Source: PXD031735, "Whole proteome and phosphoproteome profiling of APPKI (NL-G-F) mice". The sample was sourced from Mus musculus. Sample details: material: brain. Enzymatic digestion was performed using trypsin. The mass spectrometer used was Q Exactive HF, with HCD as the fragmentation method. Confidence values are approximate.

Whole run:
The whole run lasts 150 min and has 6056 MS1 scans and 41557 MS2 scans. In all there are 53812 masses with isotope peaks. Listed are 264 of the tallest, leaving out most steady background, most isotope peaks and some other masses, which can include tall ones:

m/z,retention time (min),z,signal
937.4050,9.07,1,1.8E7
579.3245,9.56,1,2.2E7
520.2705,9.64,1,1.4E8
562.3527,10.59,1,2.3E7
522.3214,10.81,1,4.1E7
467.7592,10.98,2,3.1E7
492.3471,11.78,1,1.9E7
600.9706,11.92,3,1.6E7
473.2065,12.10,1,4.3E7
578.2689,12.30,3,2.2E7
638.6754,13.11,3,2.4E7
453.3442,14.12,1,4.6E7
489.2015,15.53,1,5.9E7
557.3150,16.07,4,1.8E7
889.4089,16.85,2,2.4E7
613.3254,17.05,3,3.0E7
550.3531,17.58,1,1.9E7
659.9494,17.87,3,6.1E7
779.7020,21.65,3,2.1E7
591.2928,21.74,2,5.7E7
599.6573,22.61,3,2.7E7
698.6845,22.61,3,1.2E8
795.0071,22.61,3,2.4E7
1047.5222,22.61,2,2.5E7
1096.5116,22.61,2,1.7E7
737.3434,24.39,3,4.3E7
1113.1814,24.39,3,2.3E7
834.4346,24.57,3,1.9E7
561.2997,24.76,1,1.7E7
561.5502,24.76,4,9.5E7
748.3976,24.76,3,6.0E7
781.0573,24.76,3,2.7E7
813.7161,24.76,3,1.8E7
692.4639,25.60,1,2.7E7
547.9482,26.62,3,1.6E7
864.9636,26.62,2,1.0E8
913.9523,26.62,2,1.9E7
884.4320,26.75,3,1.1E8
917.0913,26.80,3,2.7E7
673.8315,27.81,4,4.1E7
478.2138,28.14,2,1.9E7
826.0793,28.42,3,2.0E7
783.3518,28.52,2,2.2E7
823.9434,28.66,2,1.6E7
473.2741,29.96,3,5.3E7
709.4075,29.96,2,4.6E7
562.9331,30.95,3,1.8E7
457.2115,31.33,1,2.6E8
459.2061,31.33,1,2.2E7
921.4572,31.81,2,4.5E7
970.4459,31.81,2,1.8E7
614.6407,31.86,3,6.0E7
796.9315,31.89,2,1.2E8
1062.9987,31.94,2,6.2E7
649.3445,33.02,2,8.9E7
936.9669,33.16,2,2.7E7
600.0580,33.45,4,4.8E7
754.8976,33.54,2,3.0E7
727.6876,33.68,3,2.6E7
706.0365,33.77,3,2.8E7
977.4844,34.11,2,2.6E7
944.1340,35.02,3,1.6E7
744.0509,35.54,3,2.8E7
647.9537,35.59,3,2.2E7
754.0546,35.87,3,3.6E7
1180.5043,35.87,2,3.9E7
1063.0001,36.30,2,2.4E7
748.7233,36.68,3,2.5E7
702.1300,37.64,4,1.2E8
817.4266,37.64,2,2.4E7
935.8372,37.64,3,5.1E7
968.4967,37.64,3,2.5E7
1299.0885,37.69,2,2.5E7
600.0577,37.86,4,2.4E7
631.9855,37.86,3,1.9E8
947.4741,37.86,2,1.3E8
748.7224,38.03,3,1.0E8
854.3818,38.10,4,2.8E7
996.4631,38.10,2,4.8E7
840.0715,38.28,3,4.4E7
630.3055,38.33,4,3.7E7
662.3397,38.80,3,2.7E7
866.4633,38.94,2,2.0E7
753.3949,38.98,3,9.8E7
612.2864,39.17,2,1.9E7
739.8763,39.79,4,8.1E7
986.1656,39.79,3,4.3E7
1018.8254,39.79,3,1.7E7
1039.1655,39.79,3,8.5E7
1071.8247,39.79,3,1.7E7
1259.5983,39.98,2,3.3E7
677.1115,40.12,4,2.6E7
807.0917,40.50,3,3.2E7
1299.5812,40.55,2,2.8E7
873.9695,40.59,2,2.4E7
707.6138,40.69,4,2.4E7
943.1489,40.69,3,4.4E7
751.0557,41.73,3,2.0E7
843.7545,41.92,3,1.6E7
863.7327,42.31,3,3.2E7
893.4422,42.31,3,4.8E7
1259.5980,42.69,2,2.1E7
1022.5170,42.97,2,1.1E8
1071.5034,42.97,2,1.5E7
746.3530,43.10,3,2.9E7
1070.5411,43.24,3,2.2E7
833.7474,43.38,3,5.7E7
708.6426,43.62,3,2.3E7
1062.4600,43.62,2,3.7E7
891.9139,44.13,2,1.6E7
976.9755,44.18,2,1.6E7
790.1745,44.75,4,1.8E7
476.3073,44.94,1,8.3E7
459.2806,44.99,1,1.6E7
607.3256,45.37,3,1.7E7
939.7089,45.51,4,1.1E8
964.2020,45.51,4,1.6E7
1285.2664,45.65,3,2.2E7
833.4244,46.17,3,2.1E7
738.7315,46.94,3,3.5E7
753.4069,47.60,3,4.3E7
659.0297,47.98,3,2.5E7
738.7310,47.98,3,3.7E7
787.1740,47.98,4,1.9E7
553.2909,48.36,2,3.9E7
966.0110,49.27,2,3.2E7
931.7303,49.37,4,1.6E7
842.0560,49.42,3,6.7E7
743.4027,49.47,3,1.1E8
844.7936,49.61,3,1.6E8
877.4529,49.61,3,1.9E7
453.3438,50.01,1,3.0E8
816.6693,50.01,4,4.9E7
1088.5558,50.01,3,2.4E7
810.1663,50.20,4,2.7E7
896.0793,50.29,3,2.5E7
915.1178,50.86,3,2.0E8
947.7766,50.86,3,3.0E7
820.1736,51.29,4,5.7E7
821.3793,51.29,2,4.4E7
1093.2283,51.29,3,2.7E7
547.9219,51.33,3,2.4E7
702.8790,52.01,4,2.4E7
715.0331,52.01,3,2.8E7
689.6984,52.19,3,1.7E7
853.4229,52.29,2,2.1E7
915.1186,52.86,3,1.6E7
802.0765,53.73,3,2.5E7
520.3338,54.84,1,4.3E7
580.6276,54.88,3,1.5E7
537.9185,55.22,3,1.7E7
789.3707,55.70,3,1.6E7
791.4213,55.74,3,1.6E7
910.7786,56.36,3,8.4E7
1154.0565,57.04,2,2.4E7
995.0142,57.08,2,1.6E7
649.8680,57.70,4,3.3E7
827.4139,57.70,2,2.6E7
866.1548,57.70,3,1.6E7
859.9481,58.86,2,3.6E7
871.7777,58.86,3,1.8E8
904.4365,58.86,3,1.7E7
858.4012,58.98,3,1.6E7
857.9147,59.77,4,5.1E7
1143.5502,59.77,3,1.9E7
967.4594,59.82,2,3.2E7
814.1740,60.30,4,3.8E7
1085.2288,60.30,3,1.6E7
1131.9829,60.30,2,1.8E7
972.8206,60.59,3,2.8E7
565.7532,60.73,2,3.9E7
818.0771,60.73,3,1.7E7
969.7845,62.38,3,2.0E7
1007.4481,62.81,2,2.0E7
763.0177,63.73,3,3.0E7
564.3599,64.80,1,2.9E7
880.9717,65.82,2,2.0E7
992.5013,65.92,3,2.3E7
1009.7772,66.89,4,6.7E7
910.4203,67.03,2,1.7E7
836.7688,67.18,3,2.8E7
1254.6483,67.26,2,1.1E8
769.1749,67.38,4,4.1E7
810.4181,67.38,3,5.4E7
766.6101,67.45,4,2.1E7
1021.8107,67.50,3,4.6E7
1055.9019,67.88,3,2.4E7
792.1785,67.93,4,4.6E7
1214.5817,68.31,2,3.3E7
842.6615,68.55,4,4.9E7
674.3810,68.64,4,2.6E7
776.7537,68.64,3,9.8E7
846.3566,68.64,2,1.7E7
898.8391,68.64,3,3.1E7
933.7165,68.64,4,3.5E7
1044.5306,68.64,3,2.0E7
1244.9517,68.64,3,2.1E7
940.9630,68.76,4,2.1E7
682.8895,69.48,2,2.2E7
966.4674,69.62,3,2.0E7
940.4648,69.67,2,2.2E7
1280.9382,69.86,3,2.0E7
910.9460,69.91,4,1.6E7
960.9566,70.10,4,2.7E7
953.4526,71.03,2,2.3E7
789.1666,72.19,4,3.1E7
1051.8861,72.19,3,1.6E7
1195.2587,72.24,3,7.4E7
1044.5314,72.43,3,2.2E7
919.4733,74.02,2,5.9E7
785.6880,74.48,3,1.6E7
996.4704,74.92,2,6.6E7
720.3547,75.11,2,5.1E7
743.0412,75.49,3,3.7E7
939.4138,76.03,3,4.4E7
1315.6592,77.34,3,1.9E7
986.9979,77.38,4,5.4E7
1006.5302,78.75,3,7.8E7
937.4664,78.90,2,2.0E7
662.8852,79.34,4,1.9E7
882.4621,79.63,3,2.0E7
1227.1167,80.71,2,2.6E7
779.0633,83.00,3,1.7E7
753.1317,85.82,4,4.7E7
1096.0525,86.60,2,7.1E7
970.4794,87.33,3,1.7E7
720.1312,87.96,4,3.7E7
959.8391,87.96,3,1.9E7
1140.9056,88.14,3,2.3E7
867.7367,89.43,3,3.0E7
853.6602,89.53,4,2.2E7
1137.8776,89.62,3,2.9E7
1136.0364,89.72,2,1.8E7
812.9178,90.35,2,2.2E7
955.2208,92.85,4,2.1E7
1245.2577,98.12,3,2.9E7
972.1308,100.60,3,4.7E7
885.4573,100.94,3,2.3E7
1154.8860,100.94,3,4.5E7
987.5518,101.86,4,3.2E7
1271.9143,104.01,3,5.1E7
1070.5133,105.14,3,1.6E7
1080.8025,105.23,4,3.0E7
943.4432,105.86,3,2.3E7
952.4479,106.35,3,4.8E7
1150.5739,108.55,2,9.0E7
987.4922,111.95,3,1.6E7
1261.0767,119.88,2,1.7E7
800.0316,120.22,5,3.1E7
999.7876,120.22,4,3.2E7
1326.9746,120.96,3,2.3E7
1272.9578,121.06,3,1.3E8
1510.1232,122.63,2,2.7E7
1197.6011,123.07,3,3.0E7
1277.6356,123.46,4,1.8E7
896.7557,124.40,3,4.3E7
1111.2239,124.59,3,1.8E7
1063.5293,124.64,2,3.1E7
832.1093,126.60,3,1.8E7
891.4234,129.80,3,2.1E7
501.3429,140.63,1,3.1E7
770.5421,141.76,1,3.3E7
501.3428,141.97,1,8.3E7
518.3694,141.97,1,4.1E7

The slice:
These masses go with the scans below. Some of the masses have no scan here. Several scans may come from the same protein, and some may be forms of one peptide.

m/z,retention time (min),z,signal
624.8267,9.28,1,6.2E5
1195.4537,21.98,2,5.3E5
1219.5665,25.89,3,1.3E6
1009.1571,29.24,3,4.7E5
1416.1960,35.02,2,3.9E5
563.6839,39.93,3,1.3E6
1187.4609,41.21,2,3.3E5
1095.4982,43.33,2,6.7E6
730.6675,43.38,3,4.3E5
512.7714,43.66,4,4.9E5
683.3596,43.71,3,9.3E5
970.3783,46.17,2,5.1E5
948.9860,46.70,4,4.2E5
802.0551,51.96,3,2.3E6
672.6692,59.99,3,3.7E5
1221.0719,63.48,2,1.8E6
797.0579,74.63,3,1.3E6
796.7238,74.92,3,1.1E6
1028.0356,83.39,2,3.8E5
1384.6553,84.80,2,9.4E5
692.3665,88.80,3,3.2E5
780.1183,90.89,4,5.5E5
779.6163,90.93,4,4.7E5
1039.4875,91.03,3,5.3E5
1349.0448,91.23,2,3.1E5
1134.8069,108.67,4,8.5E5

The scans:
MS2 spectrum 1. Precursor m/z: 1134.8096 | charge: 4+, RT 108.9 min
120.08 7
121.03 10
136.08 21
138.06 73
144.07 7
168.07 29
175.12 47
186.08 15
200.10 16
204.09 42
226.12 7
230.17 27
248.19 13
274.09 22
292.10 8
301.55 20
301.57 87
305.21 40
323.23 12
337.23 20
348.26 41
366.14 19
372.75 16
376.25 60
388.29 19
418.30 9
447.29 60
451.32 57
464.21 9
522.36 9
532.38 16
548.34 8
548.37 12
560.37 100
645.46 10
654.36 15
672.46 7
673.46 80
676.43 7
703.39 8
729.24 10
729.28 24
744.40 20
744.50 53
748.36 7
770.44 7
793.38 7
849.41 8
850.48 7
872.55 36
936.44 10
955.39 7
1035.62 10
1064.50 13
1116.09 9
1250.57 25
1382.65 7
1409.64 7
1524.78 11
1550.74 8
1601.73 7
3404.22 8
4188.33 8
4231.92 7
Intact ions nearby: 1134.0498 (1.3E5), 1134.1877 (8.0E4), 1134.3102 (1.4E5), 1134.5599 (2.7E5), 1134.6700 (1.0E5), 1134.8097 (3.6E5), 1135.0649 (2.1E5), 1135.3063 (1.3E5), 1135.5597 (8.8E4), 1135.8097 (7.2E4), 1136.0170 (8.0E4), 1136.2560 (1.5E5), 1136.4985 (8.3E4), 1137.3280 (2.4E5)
Hits: {"(tmtpro)-AALLAQYADVT(ph)DEEDEADK(tmtpro)K(tmtpro)DDAGASTANVSSDR as its M+2 isotope": "fair, 80%", "(tmtpro)-AALLAQY(ph)ADVTDEEDEADK(tmtpro)K(tmtpro)DDAGASTANVSSDR as its M+2 isotope": "speculative, 10%"}
Fragment matches (top candidate): 560.37 (b_3); 673.46 (b_4); 447.29 (b_2); 376.25 (b_1); 744.50 (b_5); 175.12 (y_1); 348.26 (a_1); 305.21 (whole tag); 872.55 (b_6); 1250.57 (y_13); 136.08 (immonium Y); 532.38 (a_3); 200.10 (internal AQ); 1064.50 (y_11); 1035.62 (b_7); 936.44 (y_9); 645.46 (a_4); 464.21 (y_4); 849.41 (y_8); 548.34 (internal DK(tmtpro)); 748.36 (y_7)

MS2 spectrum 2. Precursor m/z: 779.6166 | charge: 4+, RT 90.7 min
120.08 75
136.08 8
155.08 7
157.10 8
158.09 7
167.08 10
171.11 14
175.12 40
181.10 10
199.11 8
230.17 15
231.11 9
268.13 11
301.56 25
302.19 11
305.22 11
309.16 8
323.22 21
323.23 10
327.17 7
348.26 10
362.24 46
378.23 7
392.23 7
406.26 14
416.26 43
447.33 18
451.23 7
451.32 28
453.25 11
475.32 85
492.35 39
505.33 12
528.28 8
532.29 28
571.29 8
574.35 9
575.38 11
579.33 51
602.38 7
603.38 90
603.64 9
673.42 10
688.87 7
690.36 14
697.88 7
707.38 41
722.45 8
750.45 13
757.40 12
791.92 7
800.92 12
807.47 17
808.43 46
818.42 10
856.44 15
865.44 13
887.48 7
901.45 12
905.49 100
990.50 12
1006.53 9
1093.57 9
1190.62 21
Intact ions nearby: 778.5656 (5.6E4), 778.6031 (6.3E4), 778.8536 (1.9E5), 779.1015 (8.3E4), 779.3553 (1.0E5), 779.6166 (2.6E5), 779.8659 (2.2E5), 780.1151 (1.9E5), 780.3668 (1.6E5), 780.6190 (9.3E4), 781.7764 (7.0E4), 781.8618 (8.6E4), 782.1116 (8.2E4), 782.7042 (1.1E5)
Hits: {"(tmtpro)-GLQFGS(ph)SFQRHS(ph)EPSTPTQYGALR": "tentative, 50%", "(tmtpro)-GLQFGSS(ph)FQRHS(ph)EPSTPTQYGALR": "speculative, 35%", "(tmtpro)-GLQFGS(ph)S(ph)FQRHSEPSTPTQYGALR": "speculative, 15%"}
Fragment matches (top candidate): 905.49 (y_8); 603.38 (b_3); 475.32 (b_2); 120.08 (immonium F); 579.33 (y_5); 362.24 (b_1); 808.43 (y_7); 416.26 (y_4); 707.38 (y_6); 175.12 (y_1); 1190.62 (y_11); 447.33 (a_2); 807.47 (b_5); 690.36 (y_6-NH3); 171.11 (internal TP-CO); 750.45 (b_4); 575.38 (a_3); 305.22 (whole tag); 453.25 (y_8^2); 181.10 (internal TP-H2O); 1093.57 (y_10); 1006.53 (y_9); 136.08 (immonium Y); 199.11 (internal TP); 722.45 (a_4); 309.16 (internal PTQ-H2O); 887.48 (y_8-H2O); 697.88 (b_10-H3PO4^2); 327.17 (internal PTQ); 158.09 (y_1-NH3)

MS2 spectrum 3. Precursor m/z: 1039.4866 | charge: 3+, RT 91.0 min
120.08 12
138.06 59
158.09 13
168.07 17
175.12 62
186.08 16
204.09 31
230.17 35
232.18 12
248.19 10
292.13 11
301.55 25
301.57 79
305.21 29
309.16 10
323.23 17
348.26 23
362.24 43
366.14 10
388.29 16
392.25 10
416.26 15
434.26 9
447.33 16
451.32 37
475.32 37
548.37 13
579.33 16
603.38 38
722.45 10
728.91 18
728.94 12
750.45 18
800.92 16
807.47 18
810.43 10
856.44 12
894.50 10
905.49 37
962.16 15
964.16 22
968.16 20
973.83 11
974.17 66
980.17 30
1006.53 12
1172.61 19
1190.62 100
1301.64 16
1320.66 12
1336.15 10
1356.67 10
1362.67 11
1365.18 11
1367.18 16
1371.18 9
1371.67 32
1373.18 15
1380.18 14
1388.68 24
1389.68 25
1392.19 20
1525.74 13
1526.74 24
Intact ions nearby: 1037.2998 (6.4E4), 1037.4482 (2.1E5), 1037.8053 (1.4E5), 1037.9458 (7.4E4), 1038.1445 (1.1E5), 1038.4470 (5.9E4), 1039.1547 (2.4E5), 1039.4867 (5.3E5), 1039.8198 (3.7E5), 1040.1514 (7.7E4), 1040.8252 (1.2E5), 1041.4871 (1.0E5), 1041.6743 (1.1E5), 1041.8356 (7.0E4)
Hits: {"(tmtpro)-GLQFGSS(ph)FQRHS(ph)EPSTPTQYGALR as its M+1 isotope": "tentative, 50%", "(tmtpro)-GLQFGSS(ph)FQRHSEPS(ph)TPTQYGALR as its M+1 isotope": "speculative, 35%"}
Fragment matches (top candidate): 1190.62 (y_11); 175.12 (y_1); 362.24 (b_1); 603.38 (b_3); 905.49 (y_8); 475.32 (b_2); 305.21 (whole tag); 1389.68 (y_13-H3PO4+i); 1526.74 (y_14-H3PO4+i); 1388.68 (y_13-H3PO4); 1172.61 (y_11-H2O); 750.45 (b_4); 807.47 (b_5); 1301.64 (y_12-H2O); 579.33 (y_5); 447.33 (a_2); 416.26 (y_4); 1525.74 (y_14-H3PO4); 158.09 (y_1-NH3); 1006.53 (y_9); 120.08 (immonium F); 292.13 (internal FGS); 894.50 (b_6); 722.45 (a_4)

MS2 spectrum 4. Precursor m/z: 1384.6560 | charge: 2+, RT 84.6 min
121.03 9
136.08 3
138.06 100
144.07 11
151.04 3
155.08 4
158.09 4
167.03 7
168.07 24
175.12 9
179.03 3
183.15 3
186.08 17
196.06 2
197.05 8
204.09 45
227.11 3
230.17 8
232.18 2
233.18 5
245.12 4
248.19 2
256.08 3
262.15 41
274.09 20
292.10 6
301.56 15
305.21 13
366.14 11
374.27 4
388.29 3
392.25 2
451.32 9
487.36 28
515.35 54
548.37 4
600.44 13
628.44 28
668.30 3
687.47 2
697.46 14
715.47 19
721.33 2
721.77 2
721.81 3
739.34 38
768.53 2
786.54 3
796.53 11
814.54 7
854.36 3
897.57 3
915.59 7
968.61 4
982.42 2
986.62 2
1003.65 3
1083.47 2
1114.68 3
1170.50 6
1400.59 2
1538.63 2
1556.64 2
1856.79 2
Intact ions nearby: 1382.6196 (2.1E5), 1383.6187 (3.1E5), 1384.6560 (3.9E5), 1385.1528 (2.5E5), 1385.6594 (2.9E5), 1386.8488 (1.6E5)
Hits: {"(tmtpro)-PLISVTAQS(ph)STESTQDAYQDSR": "tentative, 55%", "(tmtpro)-PLISVTAQSS(ph)TESTQDAYQDSR": "tentative, 40%"}
Fragment matches (top candidate): 515.35 (b_2); 262.15 (y_2); 739.34 (y_6); 487.36 (a_2); 628.44 (b_3); 715.47 (b_4); 697.46 (b_4-H2O); 305.21 (whole tag); 600.44 (a_3); 796.53 (b_5-H2O); 175.12 (y_1); 814.54 (b_5); 915.59 (b_6); 1170.50 (y_10); 968.61 (b_7-H2O); 245.12 (y_2-NH3); 374.27 (a_1); 158.09 (y_1-NH3); 786.54 (a_5); 136.08 (immonium Y); 1114.68 (b_8); 897.57 (b_6-H2O); 854.36 (y_7); 668.30 (y_5); 687.47 (a_4); 1400.59 (y_12); 721.33 (y_6-H2O); 1556.64 (y_14-H3PO4); 982.42 (y_8); 1856.79 (y_17-H3PO4); 986.62 (b_7); 1083.47 (y_9)

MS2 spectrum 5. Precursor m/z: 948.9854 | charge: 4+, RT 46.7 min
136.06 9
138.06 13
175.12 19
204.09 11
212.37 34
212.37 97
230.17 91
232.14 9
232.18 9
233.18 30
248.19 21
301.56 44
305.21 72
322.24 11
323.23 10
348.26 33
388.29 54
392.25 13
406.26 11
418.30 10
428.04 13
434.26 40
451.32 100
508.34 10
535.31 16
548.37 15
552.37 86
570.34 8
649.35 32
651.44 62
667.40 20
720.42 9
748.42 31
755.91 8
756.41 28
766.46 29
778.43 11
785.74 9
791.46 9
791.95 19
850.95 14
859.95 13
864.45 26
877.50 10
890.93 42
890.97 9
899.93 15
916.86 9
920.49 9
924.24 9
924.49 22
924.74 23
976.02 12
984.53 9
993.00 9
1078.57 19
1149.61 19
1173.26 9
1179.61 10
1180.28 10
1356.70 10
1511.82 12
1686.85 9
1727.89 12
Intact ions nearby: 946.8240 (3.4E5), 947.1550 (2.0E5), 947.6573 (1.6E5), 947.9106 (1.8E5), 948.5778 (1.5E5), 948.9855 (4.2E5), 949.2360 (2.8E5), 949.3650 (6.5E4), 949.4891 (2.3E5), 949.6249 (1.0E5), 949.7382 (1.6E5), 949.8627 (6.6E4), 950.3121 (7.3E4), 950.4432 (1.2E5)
Hits: {"(tmtpro)-ETNVSK(tmtpro)EDTDQEEK(tmtpro)AS(ph)NEDVTK(tmtpro)": "firm, 99%"}
Fragment matches: 451.32 (y_1); 552.37 (y_2); 305.21 (whole tag); 651.44 (y_3); 434.26 (b_1); 649.35 (b_3); 748.42 (b_4); 766.46 (y_4); 756.41 (b_8^2); 864.45 (b_10^2); 924.74 (parent-H3PO4^4+i); 924.49 (parent-H3PO4^4); 1149.61 (y_8-H3PO4); 1078.57 (y_7-H3PO4); 535.31 (b_2); 1511.82 (b_8); 1727.89 (b_10); 406.26 (a_1); 778.43 (internal K(tmtpro)EDT); 877.50 (y_5-H2O); 720.42 (a_4); 993.00 (b_12^2); 791.46 (y_9-H3PO4^2); 984.53 (y_12-H3PO4^2)

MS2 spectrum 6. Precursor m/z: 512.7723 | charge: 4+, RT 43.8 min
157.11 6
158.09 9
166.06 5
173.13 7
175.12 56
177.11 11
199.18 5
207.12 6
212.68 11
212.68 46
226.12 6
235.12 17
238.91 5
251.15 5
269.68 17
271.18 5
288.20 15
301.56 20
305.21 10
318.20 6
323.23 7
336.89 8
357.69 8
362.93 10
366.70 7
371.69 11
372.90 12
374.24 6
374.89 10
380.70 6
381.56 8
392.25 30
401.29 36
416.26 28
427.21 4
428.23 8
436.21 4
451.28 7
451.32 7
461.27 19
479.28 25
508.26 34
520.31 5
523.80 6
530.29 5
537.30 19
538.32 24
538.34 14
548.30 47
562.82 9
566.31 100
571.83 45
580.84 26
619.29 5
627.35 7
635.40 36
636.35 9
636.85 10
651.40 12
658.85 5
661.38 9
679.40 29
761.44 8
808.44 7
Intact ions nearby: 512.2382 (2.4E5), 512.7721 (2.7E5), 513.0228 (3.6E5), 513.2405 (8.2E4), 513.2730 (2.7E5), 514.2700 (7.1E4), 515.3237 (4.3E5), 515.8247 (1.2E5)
Hits: {"(tmtpro)-SSSLEPQRGS(ph)PHLLR": "firm, 99%"}
Fragment matches: 566.31 (b_3); 175.12 (y_1); 548.30 (b_3-H2O); 571.83 (y_10-H3PO4^2); 401.29 (y_3); 635.40 (y_5); 508.26 (y_8^2); 392.25 (b_1); 679.40 (b_4); 479.28 (b_2); 538.32 (a_3); 461.27 (b_2-H2O); 235.12 (internal PH); 269.68 (y_4^2); 288.20 (y_2); 538.34 (y_4); 651.40 (a_4); 305.21 (whole tag); 636.85 (y_11-H3PO4^2+i); 158.09 (y_1-NH3); 636.35 (y_11-H3PO4^2); 661.38 (b_4-H2O); 761.44 (y_7-H3PO4); 451.28 (a_2); 808.44 (b_5); 157.11 (y_1-H2O); 207.12 (internal PH-CO); 318.20 (y_5^2); 226.12 (internal PQ); 271.18 (y_2-NH3); 251.15 (internal HL)

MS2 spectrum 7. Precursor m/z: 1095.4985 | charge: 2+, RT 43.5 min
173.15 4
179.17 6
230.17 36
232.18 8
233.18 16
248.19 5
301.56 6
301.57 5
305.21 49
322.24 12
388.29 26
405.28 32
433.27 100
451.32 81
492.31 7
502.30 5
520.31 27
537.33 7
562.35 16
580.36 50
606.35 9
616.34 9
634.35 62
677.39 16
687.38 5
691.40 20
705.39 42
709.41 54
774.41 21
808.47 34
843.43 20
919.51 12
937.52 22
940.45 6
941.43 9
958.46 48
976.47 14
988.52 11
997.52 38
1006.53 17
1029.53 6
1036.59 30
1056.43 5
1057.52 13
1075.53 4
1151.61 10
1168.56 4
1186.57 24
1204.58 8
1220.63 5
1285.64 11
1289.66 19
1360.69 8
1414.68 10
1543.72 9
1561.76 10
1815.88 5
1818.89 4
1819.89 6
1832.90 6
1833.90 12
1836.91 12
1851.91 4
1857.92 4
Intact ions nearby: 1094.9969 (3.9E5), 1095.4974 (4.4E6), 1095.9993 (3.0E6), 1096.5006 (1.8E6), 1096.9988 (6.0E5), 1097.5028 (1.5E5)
Hits: {"(tmtpro)-QSNAS(ph)S(ph)DVEVEEK(tmtpro)": "firm, 99%"}
Fragment matches: 433.27 (b_1); 451.32 (y_1); 634.35 (b_3); 709.41 (y_3); 580.36 (y_2); 305.21 (whole tag); 705.39 (b_4); 808.47 (y_4); 405.28 (a_1); 1036.59 (y_6); 520.31 (b_2); 937.52 (y_5); 774.41 (b_5-H3PO4); 691.40 (y_3-H2O); 562.35 (y_2-H2O); 677.39 (a_4); 919.51 (y_5-H2O); 1151.61 (y_7); 606.35 (a_3); 616.34 (b_3-H2O); 492.31 (a_2); 1056.43 (b_7-H3PO4); 502.30 (b_2-H2O); 687.38 (b_4-H2O); 1220.63 (y_8-H3PO4)

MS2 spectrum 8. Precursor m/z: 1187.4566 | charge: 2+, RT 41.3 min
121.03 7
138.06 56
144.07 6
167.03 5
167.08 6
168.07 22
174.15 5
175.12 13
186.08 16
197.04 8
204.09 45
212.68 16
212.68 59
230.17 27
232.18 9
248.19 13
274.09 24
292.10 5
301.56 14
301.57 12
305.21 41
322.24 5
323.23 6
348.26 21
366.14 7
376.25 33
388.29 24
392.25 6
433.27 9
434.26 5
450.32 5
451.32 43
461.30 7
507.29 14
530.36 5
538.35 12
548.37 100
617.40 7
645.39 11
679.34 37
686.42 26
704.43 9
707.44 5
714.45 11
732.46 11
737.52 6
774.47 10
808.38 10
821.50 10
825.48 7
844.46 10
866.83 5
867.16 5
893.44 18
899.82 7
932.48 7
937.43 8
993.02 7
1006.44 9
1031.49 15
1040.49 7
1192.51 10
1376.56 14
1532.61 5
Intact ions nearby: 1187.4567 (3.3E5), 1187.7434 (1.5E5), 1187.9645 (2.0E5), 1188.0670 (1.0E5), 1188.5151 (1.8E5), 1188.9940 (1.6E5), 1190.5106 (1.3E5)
Hits: {"(tmtpro)-AMGDEES(ph)GES(ph)DSS(ph)PK(tmtpro)": "good, 90%"}
Fragment matches: 548.37 (y_2); 451.32 (y_1); 305.21 (whole tag); 679.34 (b_4); 376.25 (b_1); 348.26 (a_1); 507.29 (b_2); 808.38 (b_5); 1192.51 (b_9-H3PO4); 704.43 (y_4-H3PO4); 1006.44 (b_7-H3PO4); 937.43 (b_6); 617.40 (y_3-H3PO4); 530.36 (y_2-H2O)

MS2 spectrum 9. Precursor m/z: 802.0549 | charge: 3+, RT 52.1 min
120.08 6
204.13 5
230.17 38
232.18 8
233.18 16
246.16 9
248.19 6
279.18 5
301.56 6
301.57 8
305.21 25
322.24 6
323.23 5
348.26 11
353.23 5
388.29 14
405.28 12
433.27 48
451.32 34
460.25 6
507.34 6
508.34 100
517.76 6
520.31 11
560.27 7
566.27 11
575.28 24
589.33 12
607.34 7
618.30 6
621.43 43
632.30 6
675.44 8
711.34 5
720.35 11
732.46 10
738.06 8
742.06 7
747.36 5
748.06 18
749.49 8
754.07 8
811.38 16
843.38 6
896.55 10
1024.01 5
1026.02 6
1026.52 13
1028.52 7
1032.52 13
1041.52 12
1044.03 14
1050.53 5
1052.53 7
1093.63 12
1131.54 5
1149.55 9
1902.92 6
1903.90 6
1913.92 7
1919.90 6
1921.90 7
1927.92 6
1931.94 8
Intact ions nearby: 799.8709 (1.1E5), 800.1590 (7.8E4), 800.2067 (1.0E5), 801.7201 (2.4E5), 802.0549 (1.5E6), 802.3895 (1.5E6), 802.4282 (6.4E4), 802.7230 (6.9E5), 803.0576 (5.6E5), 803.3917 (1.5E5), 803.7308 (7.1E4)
Hits: {"(tmtpro)-QSSS(ph)SRDDNM(ox)FQIGK(tmtpro)": "tentative, 50%", "(tmtpro)-QSSSS(ph)RDDNM(ox)FQIGK(tmtpro)": "tentative, 45%", "(tmtpro)-QSS(ph)SSRDDNM(ox)FQIGK(tmtpro)": "speculative, 5%"}
Fragment matches (top candidate): 508.34 (y_2); 433.27 (b_1); 621.43 (y_3); 451.32 (y_1); 305.21 (whole tag); 575.28 (b_8-H3PO4^2); 405.28 (a_1); 1093.63 (y_7-CH4SO); 589.33 (b_3-H2O); 520.31 (b_2); 896.55 (y_5); 732.46 (y_4-NH3); 1149.55 (b_8-H3PO4); 749.49 (y_4); 607.34 (b_3); 120.08 (immonium F); 517.76 (b_7-H3PO4^2); 460.25 (b_6-H3PO4^2); 632.30 (b_9-H3PO4^2); 843.38 (b_12-H3PO4^2)

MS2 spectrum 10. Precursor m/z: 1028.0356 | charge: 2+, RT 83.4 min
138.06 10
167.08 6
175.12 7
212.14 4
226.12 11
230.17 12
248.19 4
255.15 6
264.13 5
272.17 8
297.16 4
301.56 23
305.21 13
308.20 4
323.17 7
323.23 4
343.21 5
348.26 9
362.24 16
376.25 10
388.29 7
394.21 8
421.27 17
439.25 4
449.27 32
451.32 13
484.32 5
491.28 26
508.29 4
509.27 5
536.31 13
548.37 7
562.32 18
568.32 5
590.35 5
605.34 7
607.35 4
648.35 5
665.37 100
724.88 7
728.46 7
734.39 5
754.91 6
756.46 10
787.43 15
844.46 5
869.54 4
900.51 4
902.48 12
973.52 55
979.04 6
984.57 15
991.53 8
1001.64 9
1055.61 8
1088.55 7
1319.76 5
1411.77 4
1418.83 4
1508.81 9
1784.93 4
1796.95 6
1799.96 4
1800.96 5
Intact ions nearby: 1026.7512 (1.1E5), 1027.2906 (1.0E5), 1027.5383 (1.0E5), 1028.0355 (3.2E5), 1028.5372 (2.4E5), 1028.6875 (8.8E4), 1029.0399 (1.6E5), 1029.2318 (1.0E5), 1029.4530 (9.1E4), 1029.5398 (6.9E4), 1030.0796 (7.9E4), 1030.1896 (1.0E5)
Hits: {"(tmtpro)-GSPPLLDAPAS(ph)PPQAPR": "firm, 99%"}
Fragment matches: 665.37 (y_6); 973.52 (y_10-H3PO4); 449.27 (b_2); 421.27 (a_2); 362.24 (b_1); 984.57 (b_7); 305.21 (whole tag); 536.31 (internal PPLLD); 902.48 (y_9-H3PO4); 226.12 (internal PQ); 756.46 (b_5); 1508.81 (y_15-H3PO4); 394.21 (internal PPQA); 1055.61 (b_8); 272.17 (y_2); 1088.55 (y_11-H3PO4); 175.12 (y_1); 728.46 (a_5); 323.17 (internal PPQ); 754.91 (y_15-H3PO4^2); 255.15 (y_2-NH3); 979.04 (parent-H3PO4^2); 648.35 (y_6-NH3); 343.21 (y_3); 734.39 (y_7-H3PO4); 568.32 (y_5); 308.20 (internal PPL); 869.54 (b_6); 439.25 (internal PLLD); 1411.77 (y_14-H3PO4); 297.16 (internal PQA); 607.35 (internal PPLLDA)

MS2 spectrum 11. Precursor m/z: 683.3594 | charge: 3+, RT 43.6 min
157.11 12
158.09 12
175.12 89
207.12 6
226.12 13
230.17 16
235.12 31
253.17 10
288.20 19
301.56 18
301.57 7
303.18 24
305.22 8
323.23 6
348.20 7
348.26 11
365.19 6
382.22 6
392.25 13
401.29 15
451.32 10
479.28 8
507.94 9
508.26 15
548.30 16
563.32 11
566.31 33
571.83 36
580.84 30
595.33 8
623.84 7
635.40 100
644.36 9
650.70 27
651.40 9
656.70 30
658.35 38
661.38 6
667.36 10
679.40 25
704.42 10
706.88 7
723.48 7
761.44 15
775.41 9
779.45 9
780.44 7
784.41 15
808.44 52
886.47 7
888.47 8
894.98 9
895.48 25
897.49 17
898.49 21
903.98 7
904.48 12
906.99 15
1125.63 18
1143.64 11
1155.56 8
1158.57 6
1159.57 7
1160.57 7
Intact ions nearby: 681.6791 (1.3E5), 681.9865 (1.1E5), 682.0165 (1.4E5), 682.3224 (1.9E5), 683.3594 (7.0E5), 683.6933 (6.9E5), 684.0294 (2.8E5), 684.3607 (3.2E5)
Same neutral mass as scan 6, in a different charge state and at about the same time. Recurring here: scan 6's b_3, b_4, b_5, y_1, y_2, y_3, y_5 and y_8^2.
Hits: {"(tmtpro)-SSSLEPQRGS(ph)PHLLR": "firm, 99%"}
Fragment matches: 635.40 (y_5); 175.12 (y_1); 808.44 (b_5); 658.35 (b_10-H3PO4^2); 571.83 (y_10-H3PO4^2); 566.31 (b_3); 235.12 (internal PH); 650.70 (parent-H3PO4^3); 679.40 (b_4); 288.20 (y_2); 548.30 (b_3-H2O); 508.26 (y_8^2); 761.44 (y_7-H3PO4); 401.29 (y_3); 392.25 (b_1); 226.12 (internal PQ); 158.09 (y_1-NH3); 157.11 (y_1-H2O); 704.42 (y_6-H3PO4); 651.40 (a_4); 775.41 (b_12-H3PO4^2); 595.33 (b_8^2); 305.22 (whole tag); 479.28 (b_2); 348.20 (internal PHL); 706.88 (b_11-H3PO4^2); 780.44 (a_5); 623.84 (b_9^2); 382.22 (internal PQR); 207.12 (internal PH-CO); 661.38 (b_4-H2O)

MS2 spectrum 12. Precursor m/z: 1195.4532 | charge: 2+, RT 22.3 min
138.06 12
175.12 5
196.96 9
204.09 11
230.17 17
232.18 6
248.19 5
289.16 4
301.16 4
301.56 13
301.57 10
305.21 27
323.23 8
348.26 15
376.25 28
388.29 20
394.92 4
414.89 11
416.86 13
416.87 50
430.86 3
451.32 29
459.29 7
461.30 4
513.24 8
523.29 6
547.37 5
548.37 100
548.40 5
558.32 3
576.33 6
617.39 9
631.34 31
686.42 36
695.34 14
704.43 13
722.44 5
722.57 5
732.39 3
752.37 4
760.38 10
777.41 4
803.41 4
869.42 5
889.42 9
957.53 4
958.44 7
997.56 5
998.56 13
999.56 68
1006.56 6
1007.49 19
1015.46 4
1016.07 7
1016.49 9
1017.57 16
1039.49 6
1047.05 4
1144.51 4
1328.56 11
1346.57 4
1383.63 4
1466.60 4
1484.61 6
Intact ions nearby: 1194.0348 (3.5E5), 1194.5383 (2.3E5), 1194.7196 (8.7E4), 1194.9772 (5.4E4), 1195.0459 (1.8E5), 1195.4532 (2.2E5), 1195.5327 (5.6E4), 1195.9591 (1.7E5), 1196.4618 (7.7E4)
Compared with scan 8, the neutral mass is about 15.99 Da heavier. The peaks in common include that scan's b_1, y_1 and y_2. Shifted by that mass: scan 8's b_2 to 523.29, b_4 to 695.34.
Hits: {"(tmtpro)-AM(ox)GDEES(ph)GES(ph)DSS(ph)PK(tmtpro)": "fair, 75%"}
Fragment matches: 548.37 (y_2); 631.34 (b_4-CH4SO); 451.32 (y_1); 376.25 (b_1); 305.21 (whole tag); 348.26 (a_1); 695.34 (b_4); 704.43 (y_4-H3PO4); 760.38 (b_5-CH4SO); 889.42 (b_6-CH4SO); 617.39 (y_3-H3PO4); 459.29 (b_2-CH4SO); 523.29 (b_2)

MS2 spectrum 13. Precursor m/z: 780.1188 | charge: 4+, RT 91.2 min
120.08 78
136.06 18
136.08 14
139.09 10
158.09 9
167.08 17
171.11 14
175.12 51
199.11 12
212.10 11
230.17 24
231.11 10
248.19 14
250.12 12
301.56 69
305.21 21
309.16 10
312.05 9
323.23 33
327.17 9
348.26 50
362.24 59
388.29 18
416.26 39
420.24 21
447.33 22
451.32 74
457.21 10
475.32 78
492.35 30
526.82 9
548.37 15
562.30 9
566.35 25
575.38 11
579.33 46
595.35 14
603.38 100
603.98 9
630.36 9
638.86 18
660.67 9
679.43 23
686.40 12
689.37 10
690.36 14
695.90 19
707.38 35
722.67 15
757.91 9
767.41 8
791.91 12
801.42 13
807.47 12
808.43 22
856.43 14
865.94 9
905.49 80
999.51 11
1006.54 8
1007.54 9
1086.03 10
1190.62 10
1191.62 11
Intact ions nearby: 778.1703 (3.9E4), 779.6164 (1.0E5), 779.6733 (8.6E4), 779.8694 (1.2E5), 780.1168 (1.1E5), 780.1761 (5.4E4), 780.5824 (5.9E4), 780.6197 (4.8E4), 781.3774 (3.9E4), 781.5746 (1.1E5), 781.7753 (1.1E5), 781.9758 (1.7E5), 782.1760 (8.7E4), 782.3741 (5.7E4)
Hits: {"(tmtpro)-GLQFGS(ph)S(ph)FQRHSEPSTPTQYGALR as its M+2 isotope": "speculative, 35%", "(tmtpro)-GLQFGS(ph)SFQRHS(ph)EPSTPTQYGALR as its M+2 isotope": "speculative, 35%", "(tmtpro)-GLQFGSS(ph)FQRHS(ph)EPSTPTQYGALR as its M+2 isotope": "speculative, 25%"}
Fragment matches (top candidate): 603.38 (b_3); 905.49 (y_8); 120.08 (immonium F); 475.32 (b_2); 362.24 (b_1); 175.12 (y_1); 579.33 (y_5); 416.26 (y_4); 707.38 (y_6); 447.33 (a_2); 808.43 (y_7); 305.21 (whole tag); 171.11 (internal TP-CO); 136.08 (immonium Y); 690.36 (y_6-NH3); 807.47 (b_5); 199.11 (internal TP); 575.38 (a_3); 1191.62 (y_11+i); 1190.62 (y_11); 309.16 (internal PTQ-H2O); 158.09 (y_1-NH3); 562.30 (y_5-NH3); 1007.54 (y_9+i); 327.17 (internal PTQ); 1006.54 (y_9)

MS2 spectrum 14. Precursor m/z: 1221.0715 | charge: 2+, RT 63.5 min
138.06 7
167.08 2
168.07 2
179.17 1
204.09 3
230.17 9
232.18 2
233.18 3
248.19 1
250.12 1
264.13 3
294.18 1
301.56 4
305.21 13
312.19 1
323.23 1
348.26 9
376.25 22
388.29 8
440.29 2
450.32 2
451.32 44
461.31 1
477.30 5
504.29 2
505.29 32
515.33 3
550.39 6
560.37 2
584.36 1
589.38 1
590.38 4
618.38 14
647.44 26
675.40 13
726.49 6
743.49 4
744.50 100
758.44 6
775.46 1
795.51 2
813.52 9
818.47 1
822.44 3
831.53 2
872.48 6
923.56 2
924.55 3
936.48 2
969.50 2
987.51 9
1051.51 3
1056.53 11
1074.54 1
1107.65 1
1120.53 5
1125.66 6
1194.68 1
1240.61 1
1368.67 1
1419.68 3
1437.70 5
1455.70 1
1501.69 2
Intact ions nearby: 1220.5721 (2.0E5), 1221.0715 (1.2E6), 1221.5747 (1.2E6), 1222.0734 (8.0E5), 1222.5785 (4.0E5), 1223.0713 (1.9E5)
Hits: {"(tmtpro)-AELGM(ox)NDS(ph)PSQS(ph)PPVK(tmtpro)": "tentative, 50%", "(tmtpro)-AELGM(ox)NDS(ph)PS(ph)QSPPVK(tmtpro)": "tentative, 50%"}
Fragment matches (top candidate): 744.50 (y_4); 451.32 (y_1); 505.29 (b_2); 647.44 (y_3); 376.25 (b_1); 618.38 (b_3); 305.21 (whole tag); 675.40 (b_4); 813.52 (y_5-H3PO4); 987.51 (b_7-CH4SO); 348.26 (a_1); 758.44 (b_5-CH4SO); 872.48 (b_6-CH4SO); 1125.66 (y_8-H3PO4); 550.39 (y_2); 726.49 (y_4-H2O); 477.30 (a_2); 1120.53 (b_8-H3PO4); 590.38 (a_3); 1051.51 (b_7); 822.44 (b_5); 936.48 (b_6); 294.18 (internal PPV)

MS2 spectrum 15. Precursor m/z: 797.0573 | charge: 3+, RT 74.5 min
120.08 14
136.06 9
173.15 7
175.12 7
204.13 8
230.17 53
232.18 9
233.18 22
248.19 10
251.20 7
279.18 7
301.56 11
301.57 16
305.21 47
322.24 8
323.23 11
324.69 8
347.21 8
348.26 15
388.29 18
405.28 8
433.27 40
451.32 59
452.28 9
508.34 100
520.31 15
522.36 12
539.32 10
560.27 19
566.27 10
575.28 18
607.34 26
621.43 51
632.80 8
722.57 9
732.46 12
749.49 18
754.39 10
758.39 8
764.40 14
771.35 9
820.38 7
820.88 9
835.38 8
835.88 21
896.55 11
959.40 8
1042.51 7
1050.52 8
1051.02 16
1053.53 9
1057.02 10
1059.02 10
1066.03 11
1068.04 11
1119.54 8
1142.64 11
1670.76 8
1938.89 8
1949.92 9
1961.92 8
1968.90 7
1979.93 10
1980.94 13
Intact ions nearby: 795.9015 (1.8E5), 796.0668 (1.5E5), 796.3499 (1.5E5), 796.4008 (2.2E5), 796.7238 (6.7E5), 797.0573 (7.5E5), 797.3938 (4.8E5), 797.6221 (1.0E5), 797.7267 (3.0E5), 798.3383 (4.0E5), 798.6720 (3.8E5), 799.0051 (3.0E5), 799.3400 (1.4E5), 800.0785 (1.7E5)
Hits: {"(tmtpro)-QSSSS(ph)RDDNMFQIGK(tmtpro) as its M+1 isotope": "tentative, 55%", "(tmtpro)-QSSS(ph)SRDDNMFQIGK(tmtpro) as its M+1 isotope": "tentative, 40%"}
Fragment matches (top candidate): 508.34 (y_2); 451.32 (y_1); 621.43 (y_3); 305.21 (whole tag); 433.27 (b_1); 607.34 (b_3); 835.88 (b_12-H3PO4^2+i); 749.49 (y_4); 575.28 (b_8-H3PO4^2); 520.31 (b_2); 120.08 (immonium F); 764.40 (y_10^2); 732.46 (y_4-NH3); 896.55 (y_5); 771.35 (b_11-H3PO4^2); 835.38 (b_12-H3PO4^2); 405.28 (a_1)

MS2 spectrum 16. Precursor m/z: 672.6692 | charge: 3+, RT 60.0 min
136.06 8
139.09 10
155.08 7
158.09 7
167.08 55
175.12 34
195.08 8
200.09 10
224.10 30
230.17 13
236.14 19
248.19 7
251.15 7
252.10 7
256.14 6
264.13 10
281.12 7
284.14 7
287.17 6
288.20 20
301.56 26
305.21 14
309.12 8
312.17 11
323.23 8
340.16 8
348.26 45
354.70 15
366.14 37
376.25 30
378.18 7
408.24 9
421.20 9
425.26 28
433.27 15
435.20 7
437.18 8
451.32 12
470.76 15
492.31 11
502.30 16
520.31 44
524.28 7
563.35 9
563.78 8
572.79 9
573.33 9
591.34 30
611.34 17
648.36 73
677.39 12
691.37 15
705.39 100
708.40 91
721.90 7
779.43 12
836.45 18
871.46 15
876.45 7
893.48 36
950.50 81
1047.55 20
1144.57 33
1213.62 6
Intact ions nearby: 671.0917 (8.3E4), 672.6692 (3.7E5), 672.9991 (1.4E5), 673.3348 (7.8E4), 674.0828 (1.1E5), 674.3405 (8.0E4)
Hits: {"(tmtpro)-AGSAGGPS(ph)PGGGAPWHLR": "good, 90%"}
Fragment matches: 705.39 (b_6); 708.40 (y_5); 950.50 (y_9); 648.36 (b_5); 348.26 (a_1); 520.31 (b_3); 893.48 (y_8); 175.12 (y_1); 591.34 (b_4); 376.25 (b_1); 425.26 (y_3); 288.20 (y_2); 1047.55 (y_10); 836.45 (y_7); 611.34 (y_4); 502.30 (b_3-H2O); 691.37 (y_5-NH3); 871.46 (b_8-H3PO4); 433.27 (b_2); 354.70 (y_5^2); 305.21 (whole tag); 677.39 (a_6); 779.43 (y_6); 492.31 (a_3); 408.24 (y_3-NH3); 573.33 (b_4-H2O); 563.35 (a_4); 421.20 (internal PWH); 340.16 (internal PGGGA); 155.08 (internal GP); 284.14 (internal PW); 251.15 (internal HL); 524.28 (y_10^2); 158.09 (y_1-NH3); 876.45 (y_8-NH3); 256.14 (internal PW-CO); 1213.62 (y_12-H3PO4)

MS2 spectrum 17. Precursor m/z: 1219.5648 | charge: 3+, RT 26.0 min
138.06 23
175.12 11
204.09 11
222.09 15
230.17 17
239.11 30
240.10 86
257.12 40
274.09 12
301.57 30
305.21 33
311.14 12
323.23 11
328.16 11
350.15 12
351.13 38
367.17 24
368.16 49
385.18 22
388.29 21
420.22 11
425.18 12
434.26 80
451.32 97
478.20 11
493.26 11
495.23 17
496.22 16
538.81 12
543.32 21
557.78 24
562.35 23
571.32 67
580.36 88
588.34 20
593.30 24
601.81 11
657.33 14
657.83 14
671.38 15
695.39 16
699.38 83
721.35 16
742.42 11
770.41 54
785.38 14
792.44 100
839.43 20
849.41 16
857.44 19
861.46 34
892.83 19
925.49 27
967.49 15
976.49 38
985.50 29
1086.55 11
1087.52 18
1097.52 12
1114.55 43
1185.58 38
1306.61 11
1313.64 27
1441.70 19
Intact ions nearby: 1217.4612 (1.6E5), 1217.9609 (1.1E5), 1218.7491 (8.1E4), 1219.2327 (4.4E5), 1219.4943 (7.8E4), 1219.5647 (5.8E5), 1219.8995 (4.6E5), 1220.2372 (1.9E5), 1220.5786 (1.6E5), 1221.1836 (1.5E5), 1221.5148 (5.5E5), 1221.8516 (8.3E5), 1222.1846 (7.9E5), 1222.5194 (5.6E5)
Hits: {"(tmtpro)-EHQASQEAQQQQQQQGLSDQDS(ph)PDEK(tmtpro) as its M+1 isotope": "firm, 99%"}
Fragment matches: 792.44 (y_4); 451.32 (y_1); 580.36 (y_2); 699.38 (b_3); 434.26 (b_1); 571.32 (b_2); 770.41 (b_4); 1114.55 (b_7); 257.12 (internal QQ); 1185.58 (b_8); 976.49 (y_6-H3PO4); 861.46 (y_5-H3PO4); 305.21 (whole tag); 985.50 (b_6); 1313.64 (b_9); 557.78 (b_7^2); 593.30 (b_8^2); 562.35 (y_2-H2O); 385.18 (internal QQQ); 543.32 (a_2); 839.43 (b_5-H2O); 1441.70 (b_10); 857.44 (b_5); 721.35 (b_10^2); 695.39 (y_3); 849.41 (b_12^2); 671.38 (a_3); 967.49 (b_6-H2O); 785.38 (b_11^2); 657.83 (b_9^2+i); 657.33 (b_9^2); 1097.52 (b_7-NH3); 1306.61 (y_9-H3PO4); 742.42 (a_4); 420.22 (b_5-H2O^2); 328.16 (internal AQQ); 1086.55 (a_7); 493.26 (b_6^2)

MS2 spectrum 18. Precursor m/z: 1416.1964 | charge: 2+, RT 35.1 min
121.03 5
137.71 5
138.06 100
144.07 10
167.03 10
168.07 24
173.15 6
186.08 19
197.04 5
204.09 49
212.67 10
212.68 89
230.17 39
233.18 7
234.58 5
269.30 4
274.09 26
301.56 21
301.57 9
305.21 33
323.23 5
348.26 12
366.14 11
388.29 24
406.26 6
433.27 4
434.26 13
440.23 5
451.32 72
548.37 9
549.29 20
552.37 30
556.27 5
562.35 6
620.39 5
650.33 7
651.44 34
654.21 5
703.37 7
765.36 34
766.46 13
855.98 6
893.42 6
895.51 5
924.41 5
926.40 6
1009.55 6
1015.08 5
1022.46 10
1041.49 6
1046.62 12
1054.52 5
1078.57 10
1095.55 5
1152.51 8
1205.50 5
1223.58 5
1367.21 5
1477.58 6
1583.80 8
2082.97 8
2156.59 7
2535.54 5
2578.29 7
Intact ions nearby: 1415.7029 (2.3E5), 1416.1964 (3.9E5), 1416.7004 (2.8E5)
Hits: {"(tmtpro)-EDTDQEEK(tmtpro)AS(ph)NEDVTK(tmtpro) as its M+1 isotope": "firm, 99%"}
Fragment matches: 451.32 (y_1); 765.36 (b_4); 651.44 (y_3); 305.21 (whole tag); 552.37 (y_2); 549.29 (b_2); 766.46 (y_4); 434.26 (b_1); 1022.46 (b_6); 1078.57 (y_7-H3PO4); 1583.80 (b_8); 650.33 (b_3); 406.26 (a_1); 1009.55 (y_6); 893.42 (b_5); 855.98 (y_10-H3PO4^2); 1041.49 (b_13-H3PO4^2); 895.51 (y_5)

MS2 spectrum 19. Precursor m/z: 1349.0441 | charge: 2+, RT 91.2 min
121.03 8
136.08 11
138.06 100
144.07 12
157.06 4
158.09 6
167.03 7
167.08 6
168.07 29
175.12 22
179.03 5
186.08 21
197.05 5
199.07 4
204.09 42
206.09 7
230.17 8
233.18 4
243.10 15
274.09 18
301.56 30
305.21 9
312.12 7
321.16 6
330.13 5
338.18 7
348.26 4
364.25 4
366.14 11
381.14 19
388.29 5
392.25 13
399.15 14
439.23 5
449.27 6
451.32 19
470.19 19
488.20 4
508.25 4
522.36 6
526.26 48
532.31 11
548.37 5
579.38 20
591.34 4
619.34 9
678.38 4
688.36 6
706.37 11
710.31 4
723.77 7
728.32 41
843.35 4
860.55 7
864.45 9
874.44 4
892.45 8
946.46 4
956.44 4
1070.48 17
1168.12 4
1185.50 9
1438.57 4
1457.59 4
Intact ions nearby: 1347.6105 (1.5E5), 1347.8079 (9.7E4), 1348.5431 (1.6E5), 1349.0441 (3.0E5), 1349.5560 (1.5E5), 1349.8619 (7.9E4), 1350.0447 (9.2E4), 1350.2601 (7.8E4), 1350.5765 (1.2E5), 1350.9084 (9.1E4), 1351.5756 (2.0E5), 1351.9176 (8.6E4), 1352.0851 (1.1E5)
Hits: {"(tmtpro)-SGM(ox)S(ph)SWWSSDDNLDSDSTYR as its M+1 isotope": "tentative, 40%", "(tmtpro)-SGM(ox)SS(ph)WWSSDDNLDSDSTYR as its M+1 isotope": "speculative, 35%", "(tmtpro)-SGM(ox)SSWWS(ph)SDDNLDSDSTYR as its M+1 isotope": "speculative, 10%", "(tmtpro)-SGM(ox)SSWWSS(ph)DDNLDSDSTYR as its M+1 isotope": "speculative, 10%"}
Fragment matches (top candidate): 526.26 (y_4); 728.32 (y_6); 175.12 (y_1); 1070.48 (y_9); 392.25 (b_1); 136.08 (immonium Y); 532.31 (b_3-CH4SO); 305.21 (whole tag); 1185.50 (y_10); 338.18 (y_2); 321.16 (y_2-NH3); 449.27 (b_2); 158.09 (y_1-NH3); 439.23 (y_3); 710.31 (y_6-H2O); 843.35 (y_7); 508.25 (y_4-H2O); 956.44 (y_8); 364.25 (a_1)

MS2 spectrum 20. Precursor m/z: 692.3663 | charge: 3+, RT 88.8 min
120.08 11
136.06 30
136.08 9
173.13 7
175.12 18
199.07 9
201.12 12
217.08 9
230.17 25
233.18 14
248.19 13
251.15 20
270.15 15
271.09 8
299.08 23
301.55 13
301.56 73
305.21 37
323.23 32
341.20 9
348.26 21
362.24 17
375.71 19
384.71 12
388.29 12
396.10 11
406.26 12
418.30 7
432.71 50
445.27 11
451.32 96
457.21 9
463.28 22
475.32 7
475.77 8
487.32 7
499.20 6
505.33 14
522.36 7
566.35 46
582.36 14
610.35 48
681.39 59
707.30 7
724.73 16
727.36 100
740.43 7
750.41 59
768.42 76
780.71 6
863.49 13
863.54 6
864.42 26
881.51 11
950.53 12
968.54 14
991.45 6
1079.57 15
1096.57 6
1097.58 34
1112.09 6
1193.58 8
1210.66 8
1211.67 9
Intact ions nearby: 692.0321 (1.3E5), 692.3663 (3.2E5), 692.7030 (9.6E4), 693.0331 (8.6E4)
Hits: {"[+304.2071]-GTFASLSELHC[+58.0055]DK[+304.2071] as its M+1 isotope": "good, 90%"}
Fragment matches: 727.36 (y_3); 451.32 (y_1); 768.42 (b_5); 750.41 (b_5-H2O); 681.39 (b_4); 432.71 (y_4^2); 610.35 (b_3); 566.35 (y_2); 305.21 (whole tag); 1097.58 (b_8); 864.42 (y_4); 299.08 (internal HC[+58.0055]); 463.28 (b_2); 251.15 (internal LH); 362.24 (b_1); 1079.57 (b_8-H2O); 582.36 (a_3); 968.54 (b_7); 863.49 (b_6-H2O); 201.12 (internal SL); 950.53 (b_7-H2O); 881.51 (b_6); 120.08 (immonium F); 445.27 (b_2-H2O); 1211.67 (b_9+i); 199.07 (internal SE-H2O); 217.08 (internal SE); 1210.66 (b_9); 271.09 (internal HC[+58.0055]-CO); 1193.58 (y_7); 740.43 (a_5); 173.13 (internal SL-CO)

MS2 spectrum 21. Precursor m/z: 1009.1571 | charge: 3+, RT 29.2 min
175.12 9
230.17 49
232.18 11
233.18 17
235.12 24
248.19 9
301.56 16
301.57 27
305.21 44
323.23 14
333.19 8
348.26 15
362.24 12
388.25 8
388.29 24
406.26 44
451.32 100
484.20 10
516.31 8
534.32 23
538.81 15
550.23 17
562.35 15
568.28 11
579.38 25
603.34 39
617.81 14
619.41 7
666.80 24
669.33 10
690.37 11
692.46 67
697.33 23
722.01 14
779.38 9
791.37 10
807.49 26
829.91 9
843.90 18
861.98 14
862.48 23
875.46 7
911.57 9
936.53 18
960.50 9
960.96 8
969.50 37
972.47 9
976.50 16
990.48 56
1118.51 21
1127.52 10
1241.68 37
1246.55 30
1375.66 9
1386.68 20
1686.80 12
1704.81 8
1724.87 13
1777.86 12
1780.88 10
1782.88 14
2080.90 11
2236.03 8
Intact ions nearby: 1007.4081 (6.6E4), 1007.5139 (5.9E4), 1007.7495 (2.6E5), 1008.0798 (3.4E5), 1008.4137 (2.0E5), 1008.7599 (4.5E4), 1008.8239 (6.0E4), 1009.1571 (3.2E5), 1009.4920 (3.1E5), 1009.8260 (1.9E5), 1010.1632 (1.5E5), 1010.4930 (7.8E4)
Hits: {"(tmtpro)-TQS(ph)SGQDGRPQEEPHAEDLQK(tmtpro)": "fair, 75%", "(tmtpro)-TQSS(ph)GQDGRPQEEPHAEDLQK(tmtpro)": "speculative, 25%"}
Fragment matches (top candidate): 451.32 (y_1); 692.46 (y_3); 990.48 (b_7-H3PO4); 305.21 (whole tag); 406.26 (b_1); 603.34 (b_3-H3PO4); 969.50 (y_14^2); 1241.68 (y_8); 807.49 (y_4); 579.38 (y_2); 235.12 (internal PH); 534.32 (b_2); 1118.51 (b_18-H3PO4^2); 936.53 (y_5); 843.90 (b_13-H3PO4^2); 550.23 (internal PHAED); 976.50 (parent-H3PO4^3); 562.35 (y_2-NH3); 1724.87 (y_12); 1686.80 (b_13-H3PO4); 690.37 (b_4-H3PO4); 484.20 (internal PQEE); 779.38 (b_12-H3PO4^2); 960.50 (y_14-H2O^2); 516.31 (b_2-H2O); 2236.03 (b_18-H3PO4); 960.96 (b_15-H3PO4^2); 875.46 (b_6-H3PO4)

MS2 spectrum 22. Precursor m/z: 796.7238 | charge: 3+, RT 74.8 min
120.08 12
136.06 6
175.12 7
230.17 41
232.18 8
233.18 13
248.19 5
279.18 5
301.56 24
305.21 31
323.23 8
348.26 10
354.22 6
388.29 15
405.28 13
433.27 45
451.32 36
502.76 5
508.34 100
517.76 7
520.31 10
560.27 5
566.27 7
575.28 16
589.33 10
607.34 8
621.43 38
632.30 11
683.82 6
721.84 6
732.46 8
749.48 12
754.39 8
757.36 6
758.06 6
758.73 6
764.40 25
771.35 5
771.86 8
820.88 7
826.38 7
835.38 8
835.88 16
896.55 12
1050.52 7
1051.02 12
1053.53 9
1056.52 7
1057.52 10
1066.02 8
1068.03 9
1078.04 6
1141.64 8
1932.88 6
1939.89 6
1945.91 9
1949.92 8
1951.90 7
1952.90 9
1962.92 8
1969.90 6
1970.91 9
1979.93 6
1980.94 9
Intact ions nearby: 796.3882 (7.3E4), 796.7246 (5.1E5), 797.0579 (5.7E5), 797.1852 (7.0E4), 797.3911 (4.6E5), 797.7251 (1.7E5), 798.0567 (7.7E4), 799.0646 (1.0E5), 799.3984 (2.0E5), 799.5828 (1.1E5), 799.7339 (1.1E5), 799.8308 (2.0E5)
Hits: {"(tmtpro)-QSSSS(ph)RDDNMFQIGK(tmtpro)": "tentative, 55%", "(tmtpro)-QSSS(ph)SRDDNMFQIGK(tmtpro)": "speculative, 35%", "(tmtpro)-QSS(ph)SSRDDNMFQIGK(tmtpro)": "speculative, 5%"}
Fragment matches (top candidate): 508.34 (y_2); 433.27 (b_1); 621.43 (y_3); 451.32 (y_1); 305.21 (whole tag); 764.40 (y_10^2); 835.88 (b_12-H3PO4^2+i); 575.28 (b_8-H3PO4^2); 405.28 (a_1); 749.48 (y_4); 896.55 (y_5); 120.08 (immonium F); 632.30 (b_9-H3PO4^2); 589.33 (b_3-H2O); 520.31 (b_2); 771.86 (b_11-H3PO4^2+i); 732.46 (y_4-NH3); 835.38 (b_12-H3PO4^2); 1141.64 (y_7); 607.34 (b_3); 517.76 (b_7-H3PO4^2); 771.35 (b_11-H3PO4^2)

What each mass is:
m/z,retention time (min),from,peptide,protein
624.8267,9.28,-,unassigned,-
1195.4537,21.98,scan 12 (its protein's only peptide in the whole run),(tmtpro)-AM(ox)GDEES(ph)GES(ph)DSS(ph)PK(tmtpro) (uncertain),"Dlgap2, if the peptide is right (rests on one peptide)"
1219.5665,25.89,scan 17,(tmtpro)-EHQASQEAQQQQQQQGLSDQDS(ph)PDEK(tmtpro) as its M+1 isotope,Tmcc2
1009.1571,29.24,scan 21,(tmtpro)-TQS(ph)SGQDGRPQEEPHAEDLQK(tmtpro) (site uncertain),Pip5k1c
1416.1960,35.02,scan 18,(tmtpro)-EDTDQEEK(tmtpro)AS(ph)NEDVTK(tmtpro) as its M+1 isotope,Psip1
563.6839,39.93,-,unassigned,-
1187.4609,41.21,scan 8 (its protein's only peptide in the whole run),(tmtpro)-AMGDEES(ph)GES(ph)DSS(ph)PK(tmtpro),Dlgap2 (rests on one peptide)
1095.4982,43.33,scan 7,(tmtpro)-QSNAS(ph)S(ph)DVEVEEK(tmtpro),Psip1
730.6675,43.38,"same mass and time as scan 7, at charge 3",(tmtpro)-QSNAS(ph)S(ph)DVEVEEK(tmtpro),Psip1
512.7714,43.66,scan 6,(tmtpro)-SSSLEPQRGS(ph)PHLLR,Tmcc2
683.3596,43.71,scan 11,(tmtpro)-SSSLEPQRGS(ph)PHLLR,Tmcc2
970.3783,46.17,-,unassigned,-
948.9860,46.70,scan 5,(tmtpro)-ETNVSK(tmtpro)EDTDQEEK(tmtpro)AS(ph)NEDVTK(tmtpro),Psip1
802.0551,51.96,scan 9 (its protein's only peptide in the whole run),(tmtpro)-QSSS(ph)SRDDNM(ox)FQIGK(tmtpro) (site uncertain),Sub1 (rests on one peptide)
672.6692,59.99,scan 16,(tmtpro)-AGSAGGPS(ph)PGGGAPWHLR,Pitpnm3
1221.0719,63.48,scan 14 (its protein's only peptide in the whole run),(tmtpro)-AELGM(ox)NDS(ph)PSQS(ph)PPVK(tmtpro) (site uncertain),Acss2 (rests on one peptide)
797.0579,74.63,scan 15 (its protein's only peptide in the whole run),(tmtpro)-QSSSS(ph)RDDNMFQIGK(tmtpro) as its M+1 isotope (site uncertain),Sub1 (rests on one peptide)
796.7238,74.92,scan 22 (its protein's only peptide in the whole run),(tmtpro)-QSSSS(ph)RDDNMFQIGK(tmtpro) (site uncertain),Sub1 (rests on one peptide)
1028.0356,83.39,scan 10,(tmtpro)-GSPPLLDAPAS(ph)PPQAPR,Pitpnm3
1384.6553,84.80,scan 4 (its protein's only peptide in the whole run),(tmtpro)-PLISVTAQS(ph)STESTQDAYQDSR (site uncertain),Dlgap2 (rests on one peptide)
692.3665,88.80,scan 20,[+304.2071]-GTFASLSELHC[+58.0055]DK[+304.2071] as its M+1 isotope,Hbb-bs (or a close relative)
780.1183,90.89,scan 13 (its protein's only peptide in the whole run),(tmtpro)-GLQFGS(ph)S(ph)FQRHSEPSTPTQYGALR as its M+2 isotope (site uncertain),Dlgap2 (rests on one peptide)
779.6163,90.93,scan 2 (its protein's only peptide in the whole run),(tmtpro)-GLQFGS(ph)SFQRHS(ph)EPSTPTQYGALR (site uncertain),Dlgap2 (rests on one peptide)
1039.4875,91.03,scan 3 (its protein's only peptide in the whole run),(tmtpro)-GLQFGSS(ph)FQRHS(ph)EPSTPTQYGALR as its M+1 isotope (site uncertain),Dlgap2 (rests on one peptide)
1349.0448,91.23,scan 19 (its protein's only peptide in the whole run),(tmtpro)-SGM(ox)S(ph)SWWSSDDNLDSDSTYR as its M+1 isotope (site uncertain),Dlgap2 (rests on one peptide)
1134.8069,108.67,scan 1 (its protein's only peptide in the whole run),(tmtpro)-AALLAQYADVT(ph)DEEDEADK(tmtpro)K(tmtpro)DDAGASTANVSSDR as its M+2 isotope (site uncertain),Ccdc43 (rests on one peptide)

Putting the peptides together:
- Scans 2, 3, 4, 8, 13 and 19: 4 peptides of Disks large-associated protein 2 (Dlgap2, Q8BJ42). These scans cover residues 294-313, 444-458, 628-649 and 800-823 of its 1059 residues. Scan 12 may belong here too.
- Scans 5, 7 and 18: 3 peptides of PC4 and SFRS1-interacting protein (Psip1, Q99JF8). These scans cover residues 101-135 of its 528 residues.
- Scans 6, 11 and 17: 2 peptides of Transmembrane and coiled-coil domains protein 2 (Tmcc2, Q80W04). These scans cover residues 98-123 and 180-194 of its 706 residues.
- Scans 10 and 16: 2 peptides of Membrane-associated phosphatidylinositol transfer protein 3 (Pitpnm3, Q3UHE1). These scans cover residues 4-21 and 494-510 of its 974 residues.